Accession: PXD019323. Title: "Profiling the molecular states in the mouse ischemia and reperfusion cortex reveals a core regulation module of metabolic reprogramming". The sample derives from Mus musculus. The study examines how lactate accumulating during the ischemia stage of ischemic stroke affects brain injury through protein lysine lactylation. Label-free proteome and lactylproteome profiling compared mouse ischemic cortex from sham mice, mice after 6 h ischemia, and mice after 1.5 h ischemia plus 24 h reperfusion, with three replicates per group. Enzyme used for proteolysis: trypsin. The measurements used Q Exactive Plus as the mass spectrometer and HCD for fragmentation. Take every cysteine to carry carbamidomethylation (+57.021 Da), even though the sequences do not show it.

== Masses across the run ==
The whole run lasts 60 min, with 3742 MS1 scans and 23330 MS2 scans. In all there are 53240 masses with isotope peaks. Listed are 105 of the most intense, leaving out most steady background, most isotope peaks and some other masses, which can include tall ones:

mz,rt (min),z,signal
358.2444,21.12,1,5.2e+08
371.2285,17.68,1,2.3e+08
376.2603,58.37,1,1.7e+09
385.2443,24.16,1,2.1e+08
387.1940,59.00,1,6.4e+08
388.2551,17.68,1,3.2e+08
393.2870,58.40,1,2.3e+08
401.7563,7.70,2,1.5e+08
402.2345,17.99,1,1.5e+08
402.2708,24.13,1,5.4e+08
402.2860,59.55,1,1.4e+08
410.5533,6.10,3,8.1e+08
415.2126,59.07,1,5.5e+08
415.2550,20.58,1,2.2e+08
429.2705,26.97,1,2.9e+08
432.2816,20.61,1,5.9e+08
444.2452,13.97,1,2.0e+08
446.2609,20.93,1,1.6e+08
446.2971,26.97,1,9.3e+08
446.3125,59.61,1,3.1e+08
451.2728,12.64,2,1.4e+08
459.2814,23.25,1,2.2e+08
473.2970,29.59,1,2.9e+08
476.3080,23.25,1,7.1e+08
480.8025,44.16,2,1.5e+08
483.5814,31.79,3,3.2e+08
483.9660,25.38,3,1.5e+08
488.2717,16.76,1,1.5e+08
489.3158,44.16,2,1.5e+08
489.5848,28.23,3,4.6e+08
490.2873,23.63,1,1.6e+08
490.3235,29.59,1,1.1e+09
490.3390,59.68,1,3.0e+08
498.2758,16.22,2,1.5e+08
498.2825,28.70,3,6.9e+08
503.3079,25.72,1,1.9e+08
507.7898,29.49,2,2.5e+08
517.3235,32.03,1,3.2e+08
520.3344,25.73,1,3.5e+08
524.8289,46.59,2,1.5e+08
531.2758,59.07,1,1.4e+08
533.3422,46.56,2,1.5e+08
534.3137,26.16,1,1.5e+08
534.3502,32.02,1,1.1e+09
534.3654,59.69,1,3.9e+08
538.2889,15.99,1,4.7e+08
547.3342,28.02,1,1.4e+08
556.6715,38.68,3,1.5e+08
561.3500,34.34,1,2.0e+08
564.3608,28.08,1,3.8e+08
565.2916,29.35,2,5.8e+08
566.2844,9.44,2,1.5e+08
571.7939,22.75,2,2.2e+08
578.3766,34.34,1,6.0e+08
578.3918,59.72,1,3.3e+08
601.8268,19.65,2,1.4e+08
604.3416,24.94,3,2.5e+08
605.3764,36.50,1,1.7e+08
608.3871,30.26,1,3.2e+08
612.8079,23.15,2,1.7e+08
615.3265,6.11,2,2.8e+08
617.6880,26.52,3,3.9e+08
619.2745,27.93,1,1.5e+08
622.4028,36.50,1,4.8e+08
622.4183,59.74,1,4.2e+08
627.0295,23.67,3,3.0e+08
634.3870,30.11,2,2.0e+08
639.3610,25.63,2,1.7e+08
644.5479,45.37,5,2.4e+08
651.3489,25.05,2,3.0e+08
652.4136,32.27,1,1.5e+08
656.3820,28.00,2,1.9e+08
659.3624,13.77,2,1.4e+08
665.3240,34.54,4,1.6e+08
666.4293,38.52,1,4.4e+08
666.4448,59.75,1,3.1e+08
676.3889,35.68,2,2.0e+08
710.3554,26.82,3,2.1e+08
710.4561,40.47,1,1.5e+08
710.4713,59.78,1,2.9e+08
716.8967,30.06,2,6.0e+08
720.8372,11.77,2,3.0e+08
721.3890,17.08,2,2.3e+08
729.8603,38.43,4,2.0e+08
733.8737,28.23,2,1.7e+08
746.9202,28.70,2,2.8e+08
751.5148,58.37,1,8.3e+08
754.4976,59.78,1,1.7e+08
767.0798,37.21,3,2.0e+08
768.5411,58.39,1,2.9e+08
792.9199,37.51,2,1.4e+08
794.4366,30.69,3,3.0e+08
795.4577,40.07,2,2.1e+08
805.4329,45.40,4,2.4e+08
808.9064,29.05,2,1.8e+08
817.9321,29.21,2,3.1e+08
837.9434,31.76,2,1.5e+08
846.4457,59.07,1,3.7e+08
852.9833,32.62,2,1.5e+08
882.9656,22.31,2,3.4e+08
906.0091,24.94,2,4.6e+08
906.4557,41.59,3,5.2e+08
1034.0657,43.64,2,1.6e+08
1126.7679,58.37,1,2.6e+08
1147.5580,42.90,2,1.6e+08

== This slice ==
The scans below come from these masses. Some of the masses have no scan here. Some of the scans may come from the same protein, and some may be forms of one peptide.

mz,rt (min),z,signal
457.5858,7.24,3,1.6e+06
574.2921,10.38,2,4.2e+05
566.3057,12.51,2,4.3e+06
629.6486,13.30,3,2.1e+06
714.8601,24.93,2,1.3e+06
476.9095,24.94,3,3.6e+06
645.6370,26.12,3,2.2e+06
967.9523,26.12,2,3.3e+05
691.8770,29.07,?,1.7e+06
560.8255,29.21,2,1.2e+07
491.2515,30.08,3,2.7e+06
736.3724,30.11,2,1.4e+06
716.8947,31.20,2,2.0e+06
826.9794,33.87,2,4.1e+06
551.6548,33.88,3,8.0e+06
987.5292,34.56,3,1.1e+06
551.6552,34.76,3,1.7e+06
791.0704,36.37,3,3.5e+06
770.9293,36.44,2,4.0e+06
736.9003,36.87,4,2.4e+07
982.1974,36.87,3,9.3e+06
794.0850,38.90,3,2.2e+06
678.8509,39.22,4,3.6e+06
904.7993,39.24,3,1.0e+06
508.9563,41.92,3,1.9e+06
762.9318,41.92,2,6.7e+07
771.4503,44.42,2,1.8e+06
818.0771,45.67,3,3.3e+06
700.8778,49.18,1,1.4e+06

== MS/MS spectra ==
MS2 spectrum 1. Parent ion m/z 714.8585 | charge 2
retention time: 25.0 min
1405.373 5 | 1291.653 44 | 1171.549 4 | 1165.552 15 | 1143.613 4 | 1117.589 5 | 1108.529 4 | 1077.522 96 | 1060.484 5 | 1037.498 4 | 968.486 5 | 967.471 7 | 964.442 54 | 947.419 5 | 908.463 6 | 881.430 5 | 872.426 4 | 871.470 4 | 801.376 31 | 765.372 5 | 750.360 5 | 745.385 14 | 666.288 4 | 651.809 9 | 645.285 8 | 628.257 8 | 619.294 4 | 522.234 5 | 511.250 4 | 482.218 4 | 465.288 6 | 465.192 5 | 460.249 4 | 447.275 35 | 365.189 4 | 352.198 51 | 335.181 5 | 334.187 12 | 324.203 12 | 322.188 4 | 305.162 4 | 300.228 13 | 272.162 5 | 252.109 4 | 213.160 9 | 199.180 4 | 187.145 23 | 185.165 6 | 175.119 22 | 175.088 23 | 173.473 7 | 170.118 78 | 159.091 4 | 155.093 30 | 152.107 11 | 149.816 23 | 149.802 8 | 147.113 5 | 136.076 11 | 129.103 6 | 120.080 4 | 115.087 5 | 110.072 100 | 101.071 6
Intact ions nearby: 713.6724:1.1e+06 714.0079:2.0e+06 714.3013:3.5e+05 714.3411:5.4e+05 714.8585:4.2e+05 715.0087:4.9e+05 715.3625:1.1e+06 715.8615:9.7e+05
Matched peaks:
110.072 immonium H
120.080 immonium F
136.076 immonium Y
175.119 y1
305.162 y2-NH3
322.188 y2
324.203 a2
334.187 b2-H2O
352.198 b2
447.275 b3-H2O
465.192 y3-NH3
465.288 b3
482.218 y3
619.294 b9-NH3^2
628.257 y4-NH3
645.285 y4
801.376 y6
947.419 y7-NH3
964.442 y7
1060.484 y8-NH3
1077.522 y8
1291.653 y9
Rank 1: HK(+86.04)LYGVYCFR
How sure: 0.90
Other candidates: none close
From: Hyaluronan and proteoglycan link protein 1 (Hapln1, Q9QUP5)

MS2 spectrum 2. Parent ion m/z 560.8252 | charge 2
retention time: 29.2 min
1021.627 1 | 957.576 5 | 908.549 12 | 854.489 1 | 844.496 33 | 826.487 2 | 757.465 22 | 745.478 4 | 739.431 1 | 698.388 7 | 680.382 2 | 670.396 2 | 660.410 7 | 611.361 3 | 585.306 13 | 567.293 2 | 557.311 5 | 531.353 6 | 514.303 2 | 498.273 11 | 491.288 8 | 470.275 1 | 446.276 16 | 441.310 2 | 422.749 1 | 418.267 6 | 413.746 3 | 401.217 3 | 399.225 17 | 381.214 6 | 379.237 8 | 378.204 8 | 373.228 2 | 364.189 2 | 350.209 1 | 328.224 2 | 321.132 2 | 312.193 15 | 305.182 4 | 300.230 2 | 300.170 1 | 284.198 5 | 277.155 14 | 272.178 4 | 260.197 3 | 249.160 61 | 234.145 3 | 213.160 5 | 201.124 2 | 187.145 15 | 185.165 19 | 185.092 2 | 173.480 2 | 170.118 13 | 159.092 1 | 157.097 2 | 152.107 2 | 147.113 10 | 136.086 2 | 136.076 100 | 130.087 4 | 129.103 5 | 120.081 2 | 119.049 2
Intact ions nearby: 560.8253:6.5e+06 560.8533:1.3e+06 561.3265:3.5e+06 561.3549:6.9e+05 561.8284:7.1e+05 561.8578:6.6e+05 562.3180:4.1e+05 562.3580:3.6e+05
Matched peaks:
129.103 y1-H2O
130.087 y1-NH3
136.076 immonium Y
147.113 y1
157.097 int. SP-CO
159.092 immonium W
185.092 int. SP
201.124 int. LS
249.160 a2
260.197 y2
272.178 int. WI-CO
277.155 b2
284.198 int. PK(+86.04)-CO
300.170 int. WI
312.193 int. PK(+86.04)
364.189 b3
379.237 y5^2
381.214 int. SPK(+86.04)-H2O
399.225 int. SPK(+86.04)
401.217 int. K(+86.04)W
413.746 y6-H2O^2
422.749 y6^2
446.276 y3
498.273 int. PK(+86.04)W
514.303 int. K(+86.04)WI
585.306 int. SPK(+86.04)W
611.361 int. PK(+86.04)WI
660.410 y4
757.465 y5
826.487 y6-H2O
844.496 y6
957.576 y7
Rank 1: YLSPK(+86.04)WIK
How sure: 0.90
Other candidates: none close
From: Eukaryotic initiation factor 4A-II (Eif4a2, P10630)

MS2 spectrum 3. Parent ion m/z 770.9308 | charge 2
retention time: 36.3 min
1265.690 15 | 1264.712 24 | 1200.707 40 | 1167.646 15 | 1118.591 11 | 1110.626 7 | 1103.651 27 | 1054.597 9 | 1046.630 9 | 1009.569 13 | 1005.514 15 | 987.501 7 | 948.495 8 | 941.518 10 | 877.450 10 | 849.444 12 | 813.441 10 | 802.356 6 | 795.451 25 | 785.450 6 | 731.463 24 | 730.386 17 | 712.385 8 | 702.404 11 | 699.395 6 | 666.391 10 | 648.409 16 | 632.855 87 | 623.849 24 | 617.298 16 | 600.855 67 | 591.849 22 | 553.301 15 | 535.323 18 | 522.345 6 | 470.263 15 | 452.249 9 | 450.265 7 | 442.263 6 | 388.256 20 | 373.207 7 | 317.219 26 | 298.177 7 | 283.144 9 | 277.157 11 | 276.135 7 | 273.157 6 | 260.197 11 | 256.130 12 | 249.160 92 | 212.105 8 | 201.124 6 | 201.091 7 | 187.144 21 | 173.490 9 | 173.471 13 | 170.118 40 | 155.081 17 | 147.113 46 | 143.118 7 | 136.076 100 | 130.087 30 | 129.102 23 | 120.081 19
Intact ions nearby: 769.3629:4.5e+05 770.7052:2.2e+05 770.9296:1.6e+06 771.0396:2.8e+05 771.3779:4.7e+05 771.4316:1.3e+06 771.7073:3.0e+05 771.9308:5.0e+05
Matched peaks:
120.081 immonium F
129.102 y1-H2O
130.087 y1-NH3
136.076 immonium Y
147.113 y1
155.081 int. PG
249.160 a2
256.130 int. PGT
260.197 y2
276.135 int. FAG
277.157 b2
317.219 y3
373.207 int. GTK(+86.04)
388.256 y4
470.263 int. PGTK(+86.04)
535.323 y5
600.855 y11-CH4SO^2
617.298 int. PGTK(+86.04)M(+15.99)
623.849 y11-H2O^2
632.855 y11^2
648.409 y6
730.386 int. PGTK(+86.04)M(+15.99)I
795.451 y7
1009.569 y8
1046.630 y9-CH4SO
1103.651 y10-CH4SO
1110.626 y9
1167.646 y10
1200.707 y11-CH4SO
1264.712 y11
Rank 1: YIPGTK(+86.04)M(+15.99)IFAGIK
How sure: 0.90
Other candidates: none close
From: Cytochrome c, somatic (Cycs, P62897) (or a close relative)

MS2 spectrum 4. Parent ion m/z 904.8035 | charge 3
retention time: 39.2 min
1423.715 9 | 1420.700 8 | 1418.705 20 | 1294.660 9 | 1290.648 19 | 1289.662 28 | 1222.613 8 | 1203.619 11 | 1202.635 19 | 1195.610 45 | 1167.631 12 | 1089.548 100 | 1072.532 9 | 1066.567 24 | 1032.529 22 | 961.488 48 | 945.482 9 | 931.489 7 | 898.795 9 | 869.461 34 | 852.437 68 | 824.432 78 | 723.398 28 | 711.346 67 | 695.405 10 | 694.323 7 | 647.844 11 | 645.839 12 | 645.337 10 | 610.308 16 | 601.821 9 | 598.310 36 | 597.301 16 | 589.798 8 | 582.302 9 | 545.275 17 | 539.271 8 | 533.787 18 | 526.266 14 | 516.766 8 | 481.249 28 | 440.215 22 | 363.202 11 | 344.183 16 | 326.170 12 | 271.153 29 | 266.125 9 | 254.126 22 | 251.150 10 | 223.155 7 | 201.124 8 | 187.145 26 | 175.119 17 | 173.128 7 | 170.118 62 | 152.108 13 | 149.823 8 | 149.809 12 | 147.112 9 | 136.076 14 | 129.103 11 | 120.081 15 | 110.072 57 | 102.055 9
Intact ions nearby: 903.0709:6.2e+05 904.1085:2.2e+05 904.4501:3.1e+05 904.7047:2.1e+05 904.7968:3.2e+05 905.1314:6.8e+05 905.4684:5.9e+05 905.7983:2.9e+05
Matched peaks:
102.055 immonium E
110.072 immonium H
136.076 immonium Y
173.128 int. SI-CO
175.119 y1
201.124 int. SI
223.155 int. HL-CO
251.150 int. HL
254.126 b2-NH3
266.125 int. GAH
271.153 b2
326.170 int. EK(+86.04)-H2O
344.183 int. EK(+86.04)
363.202 y3
481.249 y8^2
516.766 y9^2
526.266 y4
533.787 b9^2
539.271 b5
545.275 y10^2
589.798 b10-NH3^2
597.301 y5
598.310 b10^2
601.821 y11^2
610.308 b6
645.337 y12^2
645.839 y12^2 iso1
647.844 b11^2
694.323 y6-NH3
711.346 y6
723.398 b7
824.432 y7
852.437 b8
898.795 prec-H2O^3
961.488 y8
1032.529 y9
1066.567 b9
1072.532 y10-NH3
1089.548 y10
1195.610 b10
1202.635 y11
1289.662 y12
1418.705 y13
1423.715 b12
Rank 1: NRPGNALEK(+86.04)EVESIGAHLNAYSTR
How sure: 0.90
Other candidates: none close
From: Cytochrome b-c1 complex subunit 1, mitochondrial (Uqcrc1, Q9CZ13)

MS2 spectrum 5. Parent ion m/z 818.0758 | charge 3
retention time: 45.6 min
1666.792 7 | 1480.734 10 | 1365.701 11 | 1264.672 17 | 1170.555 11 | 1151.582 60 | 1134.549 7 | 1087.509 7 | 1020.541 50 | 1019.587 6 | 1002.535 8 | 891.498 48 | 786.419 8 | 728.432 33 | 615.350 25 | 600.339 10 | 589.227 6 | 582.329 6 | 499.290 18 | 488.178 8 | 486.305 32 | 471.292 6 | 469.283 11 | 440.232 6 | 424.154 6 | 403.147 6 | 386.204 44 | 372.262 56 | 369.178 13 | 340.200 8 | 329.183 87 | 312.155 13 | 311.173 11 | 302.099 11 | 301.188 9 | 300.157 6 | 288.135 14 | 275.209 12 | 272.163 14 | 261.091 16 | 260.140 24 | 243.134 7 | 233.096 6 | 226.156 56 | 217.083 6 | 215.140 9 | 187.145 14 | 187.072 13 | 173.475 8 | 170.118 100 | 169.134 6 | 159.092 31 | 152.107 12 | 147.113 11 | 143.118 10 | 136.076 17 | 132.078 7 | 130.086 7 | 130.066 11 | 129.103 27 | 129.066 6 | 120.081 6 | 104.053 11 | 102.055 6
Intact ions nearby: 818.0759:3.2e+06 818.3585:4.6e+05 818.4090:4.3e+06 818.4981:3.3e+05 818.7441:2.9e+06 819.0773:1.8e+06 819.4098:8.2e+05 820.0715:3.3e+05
Matched peaks:
102.055 immonium E
104.053 immonium M
129.103 y1-H2O
130.086 y1-NH3
136.076 immonium Y
147.113 y1
159.092 immonium W
187.072 int. GE
187.145 int. IT-CO
215.140 int. IT
217.083 int. DT
226.156 int. PK
233.096 int. ME-CO
243.134 int. LE
260.140 int. TW-CO
261.091 int. ME
272.163 int. K(+86.04)G
275.209 y2
288.135 int. TW
301.188 a2
302.099 int. GED
311.173 b2-H2O
312.155 b2-NH3
329.183 b2
340.200 int. NPK
369.178 b3-NH3
372.262 y3
386.204 b3
403.147 int. GEDT
424.154 int. MEY
469.283 y4-NH3
471.292 a4
486.305 y4
488.178 int. WGED
499.290 b4
582.329 b5-H2O
600.339 b5
615.350 y5
728.432 y6
786.419 b6
891.498 y7
1002.535 y8-H2O
1020.541 y8
1087.509 b9
1134.549 y9-NH3
1151.582 y9
1170.555 b10-H2O
1264.672 y10
1365.701 y11
1480.734 y12
1666.792 y14
Rank 1: NK(+86.04)GITWGEDTLMEYLENPKK
How sure: 0.90
Other candidates: none close
From: Cytochrome c, somatic (Cycs, P62897)

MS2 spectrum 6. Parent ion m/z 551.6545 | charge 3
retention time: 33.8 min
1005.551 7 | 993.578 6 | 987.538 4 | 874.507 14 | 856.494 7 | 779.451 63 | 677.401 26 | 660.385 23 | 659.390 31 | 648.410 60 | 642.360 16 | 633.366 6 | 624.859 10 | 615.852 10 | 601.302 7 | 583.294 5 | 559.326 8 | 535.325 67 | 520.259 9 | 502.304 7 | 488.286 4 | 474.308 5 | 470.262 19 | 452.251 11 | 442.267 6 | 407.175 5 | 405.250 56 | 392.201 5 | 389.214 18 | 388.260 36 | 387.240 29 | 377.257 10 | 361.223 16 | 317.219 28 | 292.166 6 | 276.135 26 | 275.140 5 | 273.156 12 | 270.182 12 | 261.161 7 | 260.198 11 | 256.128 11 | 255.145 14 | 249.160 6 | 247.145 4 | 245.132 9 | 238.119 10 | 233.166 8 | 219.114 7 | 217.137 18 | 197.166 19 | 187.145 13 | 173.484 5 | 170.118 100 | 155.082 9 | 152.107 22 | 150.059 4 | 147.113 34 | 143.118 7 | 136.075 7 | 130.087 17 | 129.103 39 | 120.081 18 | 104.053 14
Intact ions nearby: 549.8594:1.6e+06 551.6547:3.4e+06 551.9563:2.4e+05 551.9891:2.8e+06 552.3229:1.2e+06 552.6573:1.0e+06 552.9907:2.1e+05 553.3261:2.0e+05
Compared with scan 3, the neutral mass is about 112.09 Da heavier. Recurring here: that scan's y1, y2, y3, y4, y5 and y6.
Matched peaks:
104.053 immonium M
120.081 immonium F
129.103 y1-H2O
130.087 y1-NH3
136.075 immonium Y
147.113 y1
155.082 int. PG
217.137 int. MI-CO
219.114 int. FA
233.166 int. IF-CO
238.119 int. PGT-H2O
245.132 int. MI
256.128 int. PGT
260.198 y2
261.161 int. IF
275.140 b2-NH3
276.135 int. FAG
292.166 b2
317.219 y3
377.257 a3
387.240 b3-H2O
388.260 y4
392.201 int. MIF
405.250 b3
470.262 int. PGTK(+86.04)
474.308 a4
502.304 b4
535.325 y5
559.326 b5
601.302 int. PGTK(+86.04)M
615.852 y11-H2O^2
624.859 y11^2
642.360 b6-H2O
648.410 y6
779.451 y7
856.494 b7-H2O
874.507 b7
987.538 b8-H2O
993.578 y8
1005.551 b8
Rank 1: KYIPGTK(+86.04)MIFAGIK
How sure: 0.90
Other candidates: none close
From: Cytochrome c, somatic (Cycs, P62897) (or a close relative)

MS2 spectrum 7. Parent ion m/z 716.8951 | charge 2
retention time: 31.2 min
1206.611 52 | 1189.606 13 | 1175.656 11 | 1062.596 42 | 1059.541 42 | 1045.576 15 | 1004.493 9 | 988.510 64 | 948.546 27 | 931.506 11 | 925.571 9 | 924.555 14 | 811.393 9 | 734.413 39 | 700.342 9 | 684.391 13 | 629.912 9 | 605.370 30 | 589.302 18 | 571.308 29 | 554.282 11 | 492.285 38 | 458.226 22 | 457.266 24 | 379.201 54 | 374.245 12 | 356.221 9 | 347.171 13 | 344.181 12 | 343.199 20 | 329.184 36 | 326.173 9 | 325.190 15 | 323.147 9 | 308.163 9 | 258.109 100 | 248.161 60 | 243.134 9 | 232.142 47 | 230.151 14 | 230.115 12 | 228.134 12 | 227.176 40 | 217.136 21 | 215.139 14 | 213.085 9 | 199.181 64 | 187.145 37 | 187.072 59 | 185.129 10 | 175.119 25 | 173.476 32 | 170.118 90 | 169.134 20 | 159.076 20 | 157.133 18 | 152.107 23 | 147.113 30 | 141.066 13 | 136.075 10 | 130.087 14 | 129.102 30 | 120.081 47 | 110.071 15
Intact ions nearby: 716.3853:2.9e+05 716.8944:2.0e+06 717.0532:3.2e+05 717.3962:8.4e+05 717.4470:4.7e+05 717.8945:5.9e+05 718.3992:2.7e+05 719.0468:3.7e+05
Matched peaks:
129.102 y1-H2O
130.087 y1-NH3
147.113 y1
159.076 a2
187.072 b2
230.115 a3
230.151 y2-H2O
248.161 y2
258.109 b3
356.221 int. ELL
379.201 y3
457.266 int. K(+86.04)EL
458.226 int. NK(+86.04)E
492.285 y4
571.308 int. LNK(+86.04)E
605.370 y5
734.413 y6
811.393 b7-NH3
948.546 y7
1062.596 y8
Rank 1: ADALNK(+86.04)ELLMTK
How sure: 0.90
Other candidates: none close
From: Rab GTPase-activating protein 1 (Rabgap1, A2AWA9)

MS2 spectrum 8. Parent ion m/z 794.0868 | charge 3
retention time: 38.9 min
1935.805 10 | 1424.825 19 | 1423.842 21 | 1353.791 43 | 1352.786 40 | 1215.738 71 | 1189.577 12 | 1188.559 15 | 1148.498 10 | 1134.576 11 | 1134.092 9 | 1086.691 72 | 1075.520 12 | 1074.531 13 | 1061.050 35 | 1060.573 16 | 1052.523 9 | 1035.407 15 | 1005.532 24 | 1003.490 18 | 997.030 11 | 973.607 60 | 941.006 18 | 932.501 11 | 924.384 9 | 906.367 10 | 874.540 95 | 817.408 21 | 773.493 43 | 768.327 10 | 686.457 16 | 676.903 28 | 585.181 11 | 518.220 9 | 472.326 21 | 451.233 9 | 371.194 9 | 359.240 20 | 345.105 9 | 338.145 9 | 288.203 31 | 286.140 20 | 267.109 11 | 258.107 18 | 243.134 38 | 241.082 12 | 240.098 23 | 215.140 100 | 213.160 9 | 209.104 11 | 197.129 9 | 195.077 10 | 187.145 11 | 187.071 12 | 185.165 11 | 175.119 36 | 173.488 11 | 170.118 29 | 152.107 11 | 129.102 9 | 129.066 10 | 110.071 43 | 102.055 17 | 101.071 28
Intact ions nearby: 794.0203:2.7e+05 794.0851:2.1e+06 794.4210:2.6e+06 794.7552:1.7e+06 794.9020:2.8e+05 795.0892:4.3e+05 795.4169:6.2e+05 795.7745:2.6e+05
Matched peaks:
101.071 immonium Q
102.055 immonium E
110.071 immonium H
175.119 y1
185.165 int. LV-CO
209.104 int. AH
213.160 int. LV
215.140 a2
243.134 b2
267.109 int. HE
288.203 y2
338.145 int. AHE
345.105 int. NDD
359.240 y3
371.194 b3
451.233 int. LAHE
472.326 y4
676.903 y11^2
686.457 y5
773.493 y6
874.540 y7
932.501 y16-NH3^2
941.006 y16^2
973.607 y8
997.030 y17-NH3^2
1005.532 y17^2
1061.050 y18-NH3^2
1086.691 y9
1134.092 y19^2
1148.498 b10-NH3
1215.738 y10
1352.786 y11
1353.791 y11 iso1
1423.842 y12
Rank 1: LEQENDDLAHELVTSK(+86.04)IALR
How sure: 0.90
Other candidates: none close
From: Rab GTPase-activating protein 1 (Rabgap1, A2AWA9) (or a close relative)

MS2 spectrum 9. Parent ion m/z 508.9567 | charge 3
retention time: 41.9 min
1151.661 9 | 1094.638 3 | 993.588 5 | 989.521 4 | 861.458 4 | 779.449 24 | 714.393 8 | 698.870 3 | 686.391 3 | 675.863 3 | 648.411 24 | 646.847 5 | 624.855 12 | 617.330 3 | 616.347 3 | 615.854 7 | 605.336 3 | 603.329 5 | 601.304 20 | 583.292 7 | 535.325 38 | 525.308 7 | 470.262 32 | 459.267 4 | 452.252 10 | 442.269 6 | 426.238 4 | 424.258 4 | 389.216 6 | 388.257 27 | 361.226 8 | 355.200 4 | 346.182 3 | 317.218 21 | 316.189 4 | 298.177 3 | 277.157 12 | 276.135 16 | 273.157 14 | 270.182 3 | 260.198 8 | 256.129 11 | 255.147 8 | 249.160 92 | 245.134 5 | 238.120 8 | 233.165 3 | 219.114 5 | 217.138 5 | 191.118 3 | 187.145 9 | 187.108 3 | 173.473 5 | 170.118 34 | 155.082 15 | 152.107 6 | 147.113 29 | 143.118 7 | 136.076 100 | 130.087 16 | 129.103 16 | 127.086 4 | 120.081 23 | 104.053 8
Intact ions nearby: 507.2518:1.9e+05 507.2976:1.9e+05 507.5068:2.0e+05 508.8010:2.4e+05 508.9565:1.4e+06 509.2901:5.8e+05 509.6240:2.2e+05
Compared with scan 3, the neutral mass is about 16.00 Da lighter. Recurring here: that scan's b2, y1, y2, y3, y4, y5 and y6. Moved by the same mass, divided by the ion's charge: scan 3's y7 to 779.449, y8 to 993.588, y9 to 1094.638, y10 to 1151.661, y11^2 to 624.855.
Matched peaks:
104.053 immonium M
120.081 immonium F
127.086 int. PG-CO
129.103 y1-H2O
130.087 y1-NH3
136.076 immonium Y
147.113 y1
155.082 int. PG
191.118 int. FA-CO
217.138 int. MI-CO
219.114 int. FA
238.120 int. PGT-H2O
245.134 int. MI
249.160 a2
256.129 int. PGT
260.198 y2
276.135 int. FAG
277.157 b2
298.177 int. TK(+86.04)-H2O
316.189 int. TK(+86.04)
317.218 y3
346.182 int. K(+86.04)M
388.257 y4
389.216 int. IFAG
459.267 int. K(+86.04)MI
470.262 int. PGTK(+86.04)
535.325 y5
601.304 int. PGTK(+86.04)M
615.854 y11-H2O^2
616.347 y11-NH3^2
624.855 y11^2
648.411 y6
714.393 int. PGTK(+86.04)MI
779.449 y7
993.588 y8
1094.638 y9
1151.661 y10
Rank 1: YIPGTK(+86.04)MIFAGIK
How sure: 0.90
Other candidates: none close
From: Cytochrome c, somatic (Cycs, P62897) (or a close relative)

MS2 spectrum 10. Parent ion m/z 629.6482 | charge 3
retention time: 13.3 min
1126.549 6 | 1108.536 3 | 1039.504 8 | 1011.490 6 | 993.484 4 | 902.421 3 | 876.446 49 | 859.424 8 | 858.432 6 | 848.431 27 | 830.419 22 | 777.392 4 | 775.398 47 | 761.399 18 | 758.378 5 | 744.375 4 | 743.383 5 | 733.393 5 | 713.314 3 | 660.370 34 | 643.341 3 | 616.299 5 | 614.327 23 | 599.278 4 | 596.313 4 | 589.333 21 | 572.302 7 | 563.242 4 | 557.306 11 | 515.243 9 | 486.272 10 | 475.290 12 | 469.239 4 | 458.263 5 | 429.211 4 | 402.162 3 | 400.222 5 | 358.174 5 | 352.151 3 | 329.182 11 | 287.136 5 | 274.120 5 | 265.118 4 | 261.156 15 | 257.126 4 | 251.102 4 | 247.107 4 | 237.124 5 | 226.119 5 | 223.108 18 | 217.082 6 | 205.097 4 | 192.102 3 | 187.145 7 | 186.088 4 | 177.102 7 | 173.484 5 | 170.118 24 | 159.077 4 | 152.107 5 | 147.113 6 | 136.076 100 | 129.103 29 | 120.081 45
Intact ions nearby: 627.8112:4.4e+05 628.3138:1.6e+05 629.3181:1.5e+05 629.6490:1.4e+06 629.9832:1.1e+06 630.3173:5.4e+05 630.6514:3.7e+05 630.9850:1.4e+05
Matched peaks:
120.081 immonium F
129.103 y1-H2O
136.076 immonium Y
147.113 y1
159.077 int. TG
177.102 int. GF-CO
186.088 int. GQ
205.097 int. GF
217.082 int. TD
223.108 int. SY-CO
237.124 int. YT-CO
247.107 int. YT-H2O
251.102 int. SY
257.126 int. GQA
261.156 y2
265.118 int. YT
287.136 int. TGQ
329.182 int. NK(+86.04)
352.151 int. SYT
358.174 int. TGQA
400.222 int. ANK(+86.04)
402.162 int. TDAN
458.263 y3-NH3
469.239 b5-NH3
475.290 y3
486.272 b5
557.306 b6
572.302 y4-NH3
589.333 y4
596.313 b7-H2O
614.327 b7
643.341 y5-NH3
660.370 y5
743.383 b8-H2O
744.375 b8-NH3
758.378 y6-NH3
761.399 b8
775.398 y6
830.419 b9-H2O
848.431 b9
858.432 y7-H2O
859.424 y7-NH3
876.446 y7
993.484 b10-H2O
1011.490 b10
1039.504 y8
1108.536 y9-H2O
1126.549 y9
Rank 1: KTGQAAGFSYTDANK(+86.04)NK
How sure: 0.90
Other candidates: none close
From: Cytochrome c, somatic (Cycs, P62897)

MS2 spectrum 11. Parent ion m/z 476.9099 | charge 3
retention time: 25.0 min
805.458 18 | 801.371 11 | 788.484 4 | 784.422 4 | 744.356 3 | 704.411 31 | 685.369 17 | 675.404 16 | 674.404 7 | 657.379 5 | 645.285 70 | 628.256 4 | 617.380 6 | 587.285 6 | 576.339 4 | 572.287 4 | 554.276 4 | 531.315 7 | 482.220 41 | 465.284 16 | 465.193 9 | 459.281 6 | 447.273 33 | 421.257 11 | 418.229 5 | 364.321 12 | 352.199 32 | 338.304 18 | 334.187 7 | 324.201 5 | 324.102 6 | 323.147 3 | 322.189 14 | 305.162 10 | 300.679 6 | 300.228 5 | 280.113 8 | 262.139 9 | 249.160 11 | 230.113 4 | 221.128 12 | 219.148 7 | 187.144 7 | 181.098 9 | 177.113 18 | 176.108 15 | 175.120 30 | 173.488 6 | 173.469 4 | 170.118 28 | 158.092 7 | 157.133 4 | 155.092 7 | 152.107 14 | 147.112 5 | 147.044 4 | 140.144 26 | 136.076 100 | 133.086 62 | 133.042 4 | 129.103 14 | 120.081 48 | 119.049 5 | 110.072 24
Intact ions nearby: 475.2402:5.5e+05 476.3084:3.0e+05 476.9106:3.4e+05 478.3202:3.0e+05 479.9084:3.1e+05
Same neutral mass as scan 1, in a different charge state and at about the same time. The peaks in common include that scan's b2, b3, y1, y2, y3, y4 and y6.
Matched peaks:
110.072 immonium H
120.081 immonium F
133.042 immonium C(cam)
136.076 immonium Y
158.092 y1-NH3
175.120 y1
305.162 y2-NH3
322.189 y2
323.147 y4^2
324.102 int. YC
324.201 a2
334.187 b2-H2O
352.199 b2
447.273 b3-H2O
465.193 y3-NH3
465.284 b3
482.220 y3
554.276 b8^2
628.256 y4-NH3
645.285 y4
657.379 a5
685.369 b5
744.356 y5
801.371 y6
Rank 1: HK(+86.04)LYGVYCFR
How sure: 0.90
Other candidates: none close
From: Hyaluronan and proteoglycan link protein 1 (Hapln1, Q9QUP5)

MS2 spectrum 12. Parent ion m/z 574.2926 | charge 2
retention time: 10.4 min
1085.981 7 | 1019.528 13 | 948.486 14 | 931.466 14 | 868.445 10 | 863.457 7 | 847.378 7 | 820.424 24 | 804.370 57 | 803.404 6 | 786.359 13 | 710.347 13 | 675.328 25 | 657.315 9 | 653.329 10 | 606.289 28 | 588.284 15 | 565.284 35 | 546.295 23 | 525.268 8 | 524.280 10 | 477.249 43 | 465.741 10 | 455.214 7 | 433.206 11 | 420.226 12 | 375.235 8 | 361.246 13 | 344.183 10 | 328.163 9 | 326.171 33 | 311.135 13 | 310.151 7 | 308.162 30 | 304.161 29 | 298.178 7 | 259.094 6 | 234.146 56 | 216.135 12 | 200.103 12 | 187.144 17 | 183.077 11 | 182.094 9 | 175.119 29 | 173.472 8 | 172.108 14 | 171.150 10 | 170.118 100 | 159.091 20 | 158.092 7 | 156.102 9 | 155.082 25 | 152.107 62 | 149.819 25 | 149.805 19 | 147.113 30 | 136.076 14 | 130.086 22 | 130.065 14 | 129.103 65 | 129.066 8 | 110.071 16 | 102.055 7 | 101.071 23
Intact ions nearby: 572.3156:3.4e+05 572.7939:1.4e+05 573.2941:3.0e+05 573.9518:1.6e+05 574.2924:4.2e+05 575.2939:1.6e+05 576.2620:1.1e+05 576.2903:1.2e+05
Matched peaks:
101.071 a1
102.055 immonium E
129.103 y1-H2O
130.086 y1-NH3
147.113 y1
159.091 immonium W
172.108 a2
182.094 b2-H2O
183.077 b2-NH3
200.103 b2
216.135 y2-H2O
234.146 y2
310.151 b3-H2O
311.135 b3-NH3
328.163 b3
420.226 y3
465.741 y7-H2O^2
477.249 y4
524.280 b4-H2O
525.268 b4-NH3
565.284 prec-H2O^2
588.284 y5-H2O
606.289 y5
653.329 b5-H2O
710.347 b6-H2O
803.404 y6-NH3
820.424 y6
931.466 y7-NH3
948.486 y7
1019.528 y8
Rank 1: QAQK(+86.04)EGWSK
How sure: 0.90
Other candidates: none close
From: Elongation factor Ts, mitochondrial (Tsfm, Q9CZR8)

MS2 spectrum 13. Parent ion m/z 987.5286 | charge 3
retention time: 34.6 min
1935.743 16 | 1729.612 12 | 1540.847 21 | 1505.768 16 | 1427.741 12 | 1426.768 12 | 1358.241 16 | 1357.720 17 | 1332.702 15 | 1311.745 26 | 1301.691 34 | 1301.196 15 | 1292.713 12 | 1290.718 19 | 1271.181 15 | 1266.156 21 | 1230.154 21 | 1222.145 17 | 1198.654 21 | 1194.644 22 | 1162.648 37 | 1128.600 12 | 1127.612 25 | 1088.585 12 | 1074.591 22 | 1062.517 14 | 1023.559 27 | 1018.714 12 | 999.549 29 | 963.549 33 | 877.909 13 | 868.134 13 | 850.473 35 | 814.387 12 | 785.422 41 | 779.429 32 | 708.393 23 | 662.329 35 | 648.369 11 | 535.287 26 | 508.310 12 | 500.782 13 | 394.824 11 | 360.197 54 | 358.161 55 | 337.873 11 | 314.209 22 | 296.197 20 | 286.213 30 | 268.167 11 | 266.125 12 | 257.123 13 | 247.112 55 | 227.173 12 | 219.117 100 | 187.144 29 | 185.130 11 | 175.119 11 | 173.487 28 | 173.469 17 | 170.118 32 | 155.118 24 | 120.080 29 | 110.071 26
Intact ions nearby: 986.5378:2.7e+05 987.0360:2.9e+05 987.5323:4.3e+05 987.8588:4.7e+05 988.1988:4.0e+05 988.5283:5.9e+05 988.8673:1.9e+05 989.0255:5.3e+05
Matched peaks:
110.071 immonium H
175.119 y1
219.117 a2
247.112 b2
257.123 int. AAGG
296.197 b3-CH4SO
360.197 b3
535.287 y5
648.369 y6
785.422 y7
999.549 y8
1023.559 y17^2
1088.585 b20^2
1127.612 y9
1128.600 y19-H2O^2
1194.644 y21^2
1198.654 y10
1230.154 y22^2
1301.196 y24^2
1301.691 y24^2 iso1
1311.745 y11
1357.720 y25^2
1426.768 y12
Rank 1: M(+15.99)VLAAAGGVEHQQLLDLAQK(+86.04)HLSSVSR
How sure: 0.90
Other candidates: none close
From: Cytochrome b-c1 complex subunit 1, mitochondrial (Uqcrc1, Q9CZ13)

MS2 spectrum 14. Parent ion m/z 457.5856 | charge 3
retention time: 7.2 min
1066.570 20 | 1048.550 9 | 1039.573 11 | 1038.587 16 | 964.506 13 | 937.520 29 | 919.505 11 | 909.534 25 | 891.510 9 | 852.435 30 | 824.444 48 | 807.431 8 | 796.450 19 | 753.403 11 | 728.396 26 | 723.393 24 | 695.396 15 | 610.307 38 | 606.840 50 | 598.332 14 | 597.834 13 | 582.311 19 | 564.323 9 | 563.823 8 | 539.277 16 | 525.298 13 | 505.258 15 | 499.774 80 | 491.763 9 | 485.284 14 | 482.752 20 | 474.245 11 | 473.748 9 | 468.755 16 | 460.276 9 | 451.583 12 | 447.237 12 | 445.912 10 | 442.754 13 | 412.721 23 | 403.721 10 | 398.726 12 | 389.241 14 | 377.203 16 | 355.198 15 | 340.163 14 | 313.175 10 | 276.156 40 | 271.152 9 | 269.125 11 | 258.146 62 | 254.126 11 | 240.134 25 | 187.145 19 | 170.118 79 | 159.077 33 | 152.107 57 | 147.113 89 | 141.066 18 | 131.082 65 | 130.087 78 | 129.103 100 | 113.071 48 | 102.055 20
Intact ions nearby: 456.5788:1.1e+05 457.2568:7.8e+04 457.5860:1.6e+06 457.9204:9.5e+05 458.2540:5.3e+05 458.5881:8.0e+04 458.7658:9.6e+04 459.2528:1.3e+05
Matched peaks:
102.055 immonium E
129.103 y1-H2O
130.087 y1-NH3
131.082 a2
141.066 b2-H2O
147.113 y1
159.077 b2
258.146 y2-H2O
269.125 int. PGN
271.152 int. NR
276.156 y2
313.175 b5-H2O^2
340.163 int. PGNA
355.198 b3-H2O
389.241 y3
442.754 y8^2
447.237 b8-H2O^2
451.583 prec-H2O^3
460.276 y4
482.752 b9-H2O^2
485.284 int. K(+86.04)NR
491.763 b9^2
499.774 y9^2
597.834 y10-H2O^2
598.332 y10-NH3^2
606.840 y10^2
728.396 y7
964.506 b9-H2O
Rank 1: GTK(+86.04)NRPGNALEK
How sure: 0.90
Other candidates: none close
From: Cytochrome b-c1 complex subunit 1, mitochondrial (Uqcrc1, Q9CZ13)

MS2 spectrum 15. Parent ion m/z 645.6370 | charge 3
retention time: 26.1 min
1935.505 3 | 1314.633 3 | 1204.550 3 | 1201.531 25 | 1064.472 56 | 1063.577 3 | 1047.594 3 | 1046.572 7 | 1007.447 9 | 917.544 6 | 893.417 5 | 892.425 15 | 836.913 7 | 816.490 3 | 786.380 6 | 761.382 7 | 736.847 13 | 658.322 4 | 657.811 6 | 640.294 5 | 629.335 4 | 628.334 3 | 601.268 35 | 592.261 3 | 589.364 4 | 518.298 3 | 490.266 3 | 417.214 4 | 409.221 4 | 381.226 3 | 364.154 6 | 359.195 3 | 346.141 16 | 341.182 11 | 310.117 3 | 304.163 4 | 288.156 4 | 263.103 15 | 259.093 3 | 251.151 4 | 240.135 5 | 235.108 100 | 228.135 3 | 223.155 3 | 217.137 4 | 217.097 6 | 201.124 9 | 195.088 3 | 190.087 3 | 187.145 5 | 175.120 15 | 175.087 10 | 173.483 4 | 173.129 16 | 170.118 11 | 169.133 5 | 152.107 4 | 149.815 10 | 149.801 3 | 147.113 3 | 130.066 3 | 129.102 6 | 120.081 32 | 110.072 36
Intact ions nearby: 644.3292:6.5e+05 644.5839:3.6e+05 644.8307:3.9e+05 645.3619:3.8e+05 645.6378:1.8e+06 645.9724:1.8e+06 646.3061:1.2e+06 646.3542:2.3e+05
Matched peaks:
110.072 immonium H
120.081 immonium F
173.129 int. TV-CO
175.120 y1
195.088 int. HG
201.124 int. TV
223.155 int. LH-CO
235.108 a2
251.151 int. LH
263.103 b2
288.156 int. TVS
304.163 y2
310.117 int. HGD
346.141 b3-H2O
359.195 int. TVSA
364.154 b3
409.221 int. SALH
518.298 y3
592.261 y9-H2O^2
601.268 y9^2
629.335 y4-NH3
657.811 y10^2
736.847 y12^2
761.382 y5
786.380 y13^2
836.913 y14^2
892.425 y6
1007.447 y7
1064.472 y8
1201.531 y9
Rank 1: DFTVSALHGDMDQK(+86.04)ER
How sure: 0.90
Other candidates: none close
From: Eukaryotic initiation factor 4A-II (Eif4a2, P10630)

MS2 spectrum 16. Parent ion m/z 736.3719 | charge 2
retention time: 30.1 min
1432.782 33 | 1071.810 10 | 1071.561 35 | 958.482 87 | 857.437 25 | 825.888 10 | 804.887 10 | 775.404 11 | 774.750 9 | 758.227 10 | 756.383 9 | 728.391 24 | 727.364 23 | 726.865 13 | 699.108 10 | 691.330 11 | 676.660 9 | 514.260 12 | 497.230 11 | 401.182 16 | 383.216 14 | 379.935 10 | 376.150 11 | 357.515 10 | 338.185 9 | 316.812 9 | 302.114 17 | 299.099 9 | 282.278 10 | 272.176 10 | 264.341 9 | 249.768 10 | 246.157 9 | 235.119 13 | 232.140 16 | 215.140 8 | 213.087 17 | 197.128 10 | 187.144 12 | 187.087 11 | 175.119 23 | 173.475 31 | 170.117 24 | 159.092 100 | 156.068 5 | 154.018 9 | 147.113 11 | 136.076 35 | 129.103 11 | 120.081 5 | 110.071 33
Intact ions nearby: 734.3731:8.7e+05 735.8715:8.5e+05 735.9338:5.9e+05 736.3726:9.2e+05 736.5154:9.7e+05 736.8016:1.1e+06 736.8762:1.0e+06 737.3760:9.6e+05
Matched peaks:
110.071 immonium H
159.092 immonium W
175.119 y1
187.144 int. LT-CO
197.128 int. LT-H2O
215.140 int. LT
246.157 y2
302.114 int. DW
383.216 y3
401.182 b3
497.230 y4-NH3
514.260 b4
727.364 prec-H2O^2
728.391 y5
857.437 y6
958.482 b7
1071.561 y8
Rank 1: VDWLTEK(+86.04)MHAR
How sure: 0.90
Other candidates: none close
From: Eukaryotic initiation factor 4A-II (Eif4a2, P10630) (or a close relative)

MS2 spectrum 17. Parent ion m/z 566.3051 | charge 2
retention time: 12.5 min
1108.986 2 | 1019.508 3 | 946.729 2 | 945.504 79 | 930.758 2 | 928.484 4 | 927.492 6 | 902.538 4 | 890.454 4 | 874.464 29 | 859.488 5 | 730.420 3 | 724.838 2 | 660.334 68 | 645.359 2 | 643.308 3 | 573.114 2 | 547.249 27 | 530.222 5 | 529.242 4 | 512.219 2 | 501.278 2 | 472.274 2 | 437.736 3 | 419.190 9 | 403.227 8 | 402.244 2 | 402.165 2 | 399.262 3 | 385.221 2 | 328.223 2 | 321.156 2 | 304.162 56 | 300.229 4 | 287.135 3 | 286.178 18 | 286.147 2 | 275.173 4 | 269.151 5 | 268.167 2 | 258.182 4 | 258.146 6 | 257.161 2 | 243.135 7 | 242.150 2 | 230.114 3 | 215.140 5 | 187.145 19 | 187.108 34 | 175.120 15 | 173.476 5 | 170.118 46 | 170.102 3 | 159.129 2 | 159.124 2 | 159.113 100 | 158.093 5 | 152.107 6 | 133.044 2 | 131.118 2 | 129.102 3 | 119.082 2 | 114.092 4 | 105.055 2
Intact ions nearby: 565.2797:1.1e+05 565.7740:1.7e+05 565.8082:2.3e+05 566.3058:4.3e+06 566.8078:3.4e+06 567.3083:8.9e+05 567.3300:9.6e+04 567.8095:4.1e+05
Matched peaks:
158.093 y1-NH3
159.113 a2
175.120 y1
187.108 b2
242.150 int. LQ
258.146 b3
258.182 int. AK(+86.04)-CO
286.178 int. AK(+86.04)
287.135 y2-NH3
300.229 int. K(+86.04)L-CO
304.162 y2
328.223 int. K(+86.04)L
399.262 int. AK(+86.04)L
402.165 y3-NH3
419.190 y3
437.736 y6^2
472.274 b4
529.242 y4-H2O
530.222 y4-NH3
547.249 y4
643.308 y5-NH3
660.334 y5
874.464 y6
927.492 y7-H2O
928.484 y7-NH3
945.504 y7
Rank 1: SVAK(+86.04)LQDER
How sure: 0.90
Other candidates: none close
From: Proteasome subunit alpha type-8 (Psma8, Q9CWH6) (or a close relative)

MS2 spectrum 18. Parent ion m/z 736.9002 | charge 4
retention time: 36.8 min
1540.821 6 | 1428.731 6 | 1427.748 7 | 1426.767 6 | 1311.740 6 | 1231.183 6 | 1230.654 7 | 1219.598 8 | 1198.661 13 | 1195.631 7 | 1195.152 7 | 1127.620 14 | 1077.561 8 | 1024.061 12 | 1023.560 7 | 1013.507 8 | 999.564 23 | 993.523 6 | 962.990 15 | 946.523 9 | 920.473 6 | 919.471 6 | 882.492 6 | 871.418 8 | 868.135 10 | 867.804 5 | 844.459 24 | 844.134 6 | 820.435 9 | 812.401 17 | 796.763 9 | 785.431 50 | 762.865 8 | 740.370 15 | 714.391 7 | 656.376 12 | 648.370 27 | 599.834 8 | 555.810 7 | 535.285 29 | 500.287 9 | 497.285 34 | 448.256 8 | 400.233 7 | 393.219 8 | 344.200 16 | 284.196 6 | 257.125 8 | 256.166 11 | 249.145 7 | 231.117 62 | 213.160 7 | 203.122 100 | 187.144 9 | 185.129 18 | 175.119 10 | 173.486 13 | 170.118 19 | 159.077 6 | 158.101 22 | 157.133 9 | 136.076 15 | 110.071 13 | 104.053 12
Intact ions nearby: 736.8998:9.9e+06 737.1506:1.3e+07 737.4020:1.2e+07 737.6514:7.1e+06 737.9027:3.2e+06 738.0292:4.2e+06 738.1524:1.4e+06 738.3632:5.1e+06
Against scan 13, the neutral mass is about 15.99 Da lighter. Recurring here: that scan's y6, y7, y8, y9, y10, y11, y12 and y17^2. Moved by the same mass: that scan's b2 to 231.117, b3 to 344.200.
Matched peaks:
104.053 immonium M
110.071 immonium H
157.133 int. LA-CO
175.119 y1
185.129 int. LA
203.122 a2
213.160 int. VL
231.117 b2
256.166 int. LAA
257.125 int. QQ
284.196 int. VLA
344.200 b3
393.219 y7^2
448.256 y4
500.287 y8^2
535.285 y5
599.834 y10^2
648.370 y6
656.376 y11^2
785.431 y7
796.763 y21^3
820.435 y22^3
844.134 y23^3
867.804 y24^3
868.135 y24^3 iso1
882.492 y15-NH3^2
946.523 y16-NH3^2
999.564 y8
1023.560 y17^2
1024.061 y17^2 iso1
1127.620 y9
1198.661 y10
1311.740 y11
1426.767 y12
Rank 1: MVLAAAGGVEHQQLLDLAQK(+86.04)HLSSVSR
How sure: 0.90
Other candidates: none close
From: Cytochrome b-c1 complex subunit 1, mitochondrial (Uqcrc1, Q9CZ13)

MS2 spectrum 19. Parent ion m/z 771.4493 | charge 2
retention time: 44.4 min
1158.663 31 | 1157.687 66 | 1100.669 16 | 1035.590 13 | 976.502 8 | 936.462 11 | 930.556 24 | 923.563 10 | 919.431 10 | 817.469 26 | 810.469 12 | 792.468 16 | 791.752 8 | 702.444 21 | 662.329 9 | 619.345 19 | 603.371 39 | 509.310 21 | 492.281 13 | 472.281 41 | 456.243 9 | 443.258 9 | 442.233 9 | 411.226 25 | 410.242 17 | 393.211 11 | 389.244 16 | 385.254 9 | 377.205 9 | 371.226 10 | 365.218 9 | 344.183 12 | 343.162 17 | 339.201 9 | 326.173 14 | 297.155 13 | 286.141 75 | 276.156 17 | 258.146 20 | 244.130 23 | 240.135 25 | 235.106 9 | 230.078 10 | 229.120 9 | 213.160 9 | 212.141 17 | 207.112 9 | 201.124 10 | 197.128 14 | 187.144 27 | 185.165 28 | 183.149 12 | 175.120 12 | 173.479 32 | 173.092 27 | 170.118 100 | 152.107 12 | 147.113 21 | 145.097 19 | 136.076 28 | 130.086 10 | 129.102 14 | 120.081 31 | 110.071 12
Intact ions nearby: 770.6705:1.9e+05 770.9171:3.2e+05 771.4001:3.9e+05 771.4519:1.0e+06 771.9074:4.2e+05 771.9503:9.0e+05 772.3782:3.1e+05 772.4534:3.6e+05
Matched peaks:
129.102 y1-H2O
130.086 y1-NH3
147.113 y1
258.146 a3
286.141 b3
343.162 int. GGLD
371.226 y3-H2O
389.244 y3
442.233 b5
603.371 y4
702.444 y5
930.556 y7
1100.669 y9
1157.687 y10
Rank 1: GDLVGGLDIVK(+86.04)ELK
How sure: 0.90
Other candidates: none close
From: Glutaredoxin-3 (Glrx3, Q9CQM9)

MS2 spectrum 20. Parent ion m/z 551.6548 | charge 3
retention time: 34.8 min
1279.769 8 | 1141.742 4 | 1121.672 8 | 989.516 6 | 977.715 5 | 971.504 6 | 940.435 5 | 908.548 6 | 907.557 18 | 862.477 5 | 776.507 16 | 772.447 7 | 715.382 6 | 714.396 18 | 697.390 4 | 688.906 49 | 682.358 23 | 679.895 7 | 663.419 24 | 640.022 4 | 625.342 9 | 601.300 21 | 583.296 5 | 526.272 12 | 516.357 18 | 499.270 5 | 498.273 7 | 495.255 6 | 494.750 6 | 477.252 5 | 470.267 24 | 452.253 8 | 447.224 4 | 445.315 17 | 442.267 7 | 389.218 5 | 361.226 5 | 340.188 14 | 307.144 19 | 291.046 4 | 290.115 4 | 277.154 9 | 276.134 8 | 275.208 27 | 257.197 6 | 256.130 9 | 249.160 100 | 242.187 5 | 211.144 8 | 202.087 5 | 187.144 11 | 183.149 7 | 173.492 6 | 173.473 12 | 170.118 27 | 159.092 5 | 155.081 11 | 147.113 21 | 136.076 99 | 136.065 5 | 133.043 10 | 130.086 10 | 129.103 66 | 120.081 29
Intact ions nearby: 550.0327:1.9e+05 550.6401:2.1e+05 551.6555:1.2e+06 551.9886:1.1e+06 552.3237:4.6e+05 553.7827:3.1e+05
Against scan 9, this peptide measures about 128.09 Da heavier. Recurring here: scan 9's b2 and y1. Moved by the same mass: that scan's y3 to 445.315 (y4 here), y4 to 516.357 (y5 here), y5 to 663.419 (y6 here), y6 to 776.507 (y7 here), y7 to 907.557 (y8 here).
Matched peaks:
120.081 immonium F
129.103 y1-H2O
130.086 y1-NH3
136.076 immonium Y
147.113 y1
155.081 int. PG
183.149 int. IP-CO
211.144 int. IP
242.187 int. IK
249.160 a2
256.130 int. PGT
257.197 y2-H2O
275.208 y2
276.134 int. FAG
277.154 b2
389.218 int. IFAG
445.315 y4
470.267 int. PGTK(+86.04)
516.357 y5
601.300 int. PGTK(+86.04)M
663.419 y6
679.895 y12-H2O^2
688.906 y12^2
776.507 y7
907.557 y8
1121.672 y9
1279.769 y11
Rank 1: YIPGTK(+86.04)MIFAGIKK
How sure: 0.90
Other candidates: none close
From: Cytochrome c, somatic (Cycs, P62897) (or a close relative)

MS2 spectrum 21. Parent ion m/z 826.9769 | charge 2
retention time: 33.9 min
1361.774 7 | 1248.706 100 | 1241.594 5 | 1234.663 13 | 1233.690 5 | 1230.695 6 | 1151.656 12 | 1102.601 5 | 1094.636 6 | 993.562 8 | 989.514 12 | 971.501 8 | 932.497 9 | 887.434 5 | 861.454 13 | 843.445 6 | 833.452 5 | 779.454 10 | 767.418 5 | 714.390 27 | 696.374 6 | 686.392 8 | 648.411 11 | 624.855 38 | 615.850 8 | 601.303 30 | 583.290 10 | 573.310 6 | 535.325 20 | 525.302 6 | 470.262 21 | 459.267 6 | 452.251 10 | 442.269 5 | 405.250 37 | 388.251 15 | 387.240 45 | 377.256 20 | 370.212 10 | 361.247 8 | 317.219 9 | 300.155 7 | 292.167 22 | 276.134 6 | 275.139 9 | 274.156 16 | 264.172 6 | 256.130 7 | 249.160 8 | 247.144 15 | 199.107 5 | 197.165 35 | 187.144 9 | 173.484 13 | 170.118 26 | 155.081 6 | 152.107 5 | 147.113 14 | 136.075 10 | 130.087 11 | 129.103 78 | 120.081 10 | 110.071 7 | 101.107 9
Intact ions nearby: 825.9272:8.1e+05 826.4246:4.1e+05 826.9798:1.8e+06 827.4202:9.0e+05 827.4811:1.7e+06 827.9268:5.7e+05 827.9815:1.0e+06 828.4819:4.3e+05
The same neutral mass as scan 6, in a different charge state and at about the same time. Shared peaks include that scan's b3, y1, y3, y4, y5, y6, y7 and y11^2.
Matched peaks:
101.107 a1
120.081 immonium F
129.103 y1-H2O
130.087 y1-NH3
136.075 immonium Y
147.113 y1
155.081 int. PG
256.130 int. PGT
264.172 a2
274.156 b2-H2O
275.139 b2-NH3
276.134 int. FAG
292.167 b2
317.219 y3
377.256 a3
387.240 b3-H2O
388.251 y4
405.250 b3
459.267 int. K(+86.04)MI
470.262 int. PGTK(+86.04)
535.325 y5
601.303 int. PGTK(+86.04)M
615.850 y11-H2O^2
624.855 y11^2
648.411 y6
714.390 int. PGTK(+86.04)MI
779.454 y7
1094.636 y9
1151.656 y10
1230.695 y11-H2O
1248.706 y11
1361.774 y12
Rank 1: KYIPGTK(+86.04)MIFAGIK
How sure: 0.85
Other candidates: another sequence or form (confidence 0.15)
From: Cytochrome c, somatic (Cycs, P62897) (or a close relative)

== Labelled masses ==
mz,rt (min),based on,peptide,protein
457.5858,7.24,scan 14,GTK(+86.04)NRPGNALEK,Uqcrc1
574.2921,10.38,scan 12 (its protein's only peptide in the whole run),QAQK(+86.04)EGWSK,Tsfm (rests on one peptide)
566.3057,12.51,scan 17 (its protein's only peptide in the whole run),SVAK(+86.04)LQDER,Psma8 (or a close relative) (rests on one peptide)
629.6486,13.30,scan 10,KTGQAAGFSYTDANK(+86.04)NK,Cycs
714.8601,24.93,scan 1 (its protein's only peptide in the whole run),HK(+86.04)LYGVYCFR,Hapln1 (rests on one peptide)
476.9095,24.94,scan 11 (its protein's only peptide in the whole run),HK(+86.04)LYGVYCFR,Hapln1 (rests on one peptide)
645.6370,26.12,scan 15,DFTVSALHGDMDQK(+86.04)ER,Eif4a2
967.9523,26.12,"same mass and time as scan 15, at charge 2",DFTVSALHGDMDQK(+86.04)ER,Eif4a2
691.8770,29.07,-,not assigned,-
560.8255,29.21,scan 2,YLSPK(+86.04)WIK,Eif4a2
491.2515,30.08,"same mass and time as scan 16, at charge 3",VDWLTEK(+86.04)MHAR,Eif4a2 (or a close relative)
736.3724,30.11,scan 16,VDWLTEK(+86.04)MHAR,Eif4a2 (or a close relative)
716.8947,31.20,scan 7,ADALNK(+86.04)ELLMTK,Rabgap1
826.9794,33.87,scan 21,KYIPGTK(+86.04)MIFAGIK,Cycs (or a close relative)
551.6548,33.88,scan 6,KYIPGTK(+86.04)MIFAGIK,Cycs (or a close relative)
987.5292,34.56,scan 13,M(+15.99)VLAAAGGVEHQQLLDLAQK(+86.04)HLSSVSR,Uqcrc1
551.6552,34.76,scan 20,YIPGTK(+86.04)MIFAGIKK,Cycs (or a close relative)
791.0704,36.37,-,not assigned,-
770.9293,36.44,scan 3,YIPGTK(+86.04)M(+15.99)IFAGIK,Cycs (or a close relative)
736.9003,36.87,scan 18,MVLAAAGGVEHQQLLDLAQK(+86.04)HLSSVSR,Uqcrc1
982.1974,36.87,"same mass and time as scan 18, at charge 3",MVLAAAGGVEHQQLLDLAQK(+86.04)HLSSVSR,Uqcrc1
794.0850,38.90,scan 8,LEQENDDLAHELVTSK(+86.04)IALR,Rabgap1 (or a close relative)
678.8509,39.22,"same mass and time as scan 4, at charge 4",NRPGNALEK(+86.04)EVESIGAHLNAYSTR,Uqcrc1
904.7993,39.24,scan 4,NRPGNALEK(+86.04)EVESIGAHLNAYSTR,Uqcrc1
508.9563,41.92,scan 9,YIPGTK(+86.04)MIFAGIK,Cycs (or a close relative)
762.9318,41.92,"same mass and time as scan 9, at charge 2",YIPGTK(+86.04)MIFAGIK,Cycs (or a close relative)
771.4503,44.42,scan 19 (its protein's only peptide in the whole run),GDLVGGLDIVK(+86.04)ELK,Glrx3 (rests on one peptide)
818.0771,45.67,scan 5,NK(+86.04)GITWGEDTLMEYLENPKK,Cycs
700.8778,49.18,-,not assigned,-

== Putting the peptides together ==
- Scans 2, 15 and 16: 3 peptides of Eukaryotic initiation factor 4A-II (Eif4a2, P10630). These scans cover residues 171-178 and 286-312 of its 407 residues. 1 of the peptides could also come from a close relative.
- Scans 3, 5, 6, 9, 10, 20 and 21: 5 peptides of Cytochrome c, somatic (Cycs, P62897). These scans cover residues 40-88 of its 105 residues. 3 of the peptides could also come from a close relative.
- Scans 4, 13, 14 and 18: 3 peptides of Cytochrome b-c1 complex subunit 1, mitochondrial (Uqcrc1, Q9CZ13). These scans cover residues 100-126 and 229-255 of its 480 residues.
- Scans 7 and 8: 2 peptides of Rab GTPase-activating protein 1 (Rabgap1, A2AWA9). These scans cover residues 847-866 and 876-887 of its 1064 residues. 1 of the peptides could also come from a close relative.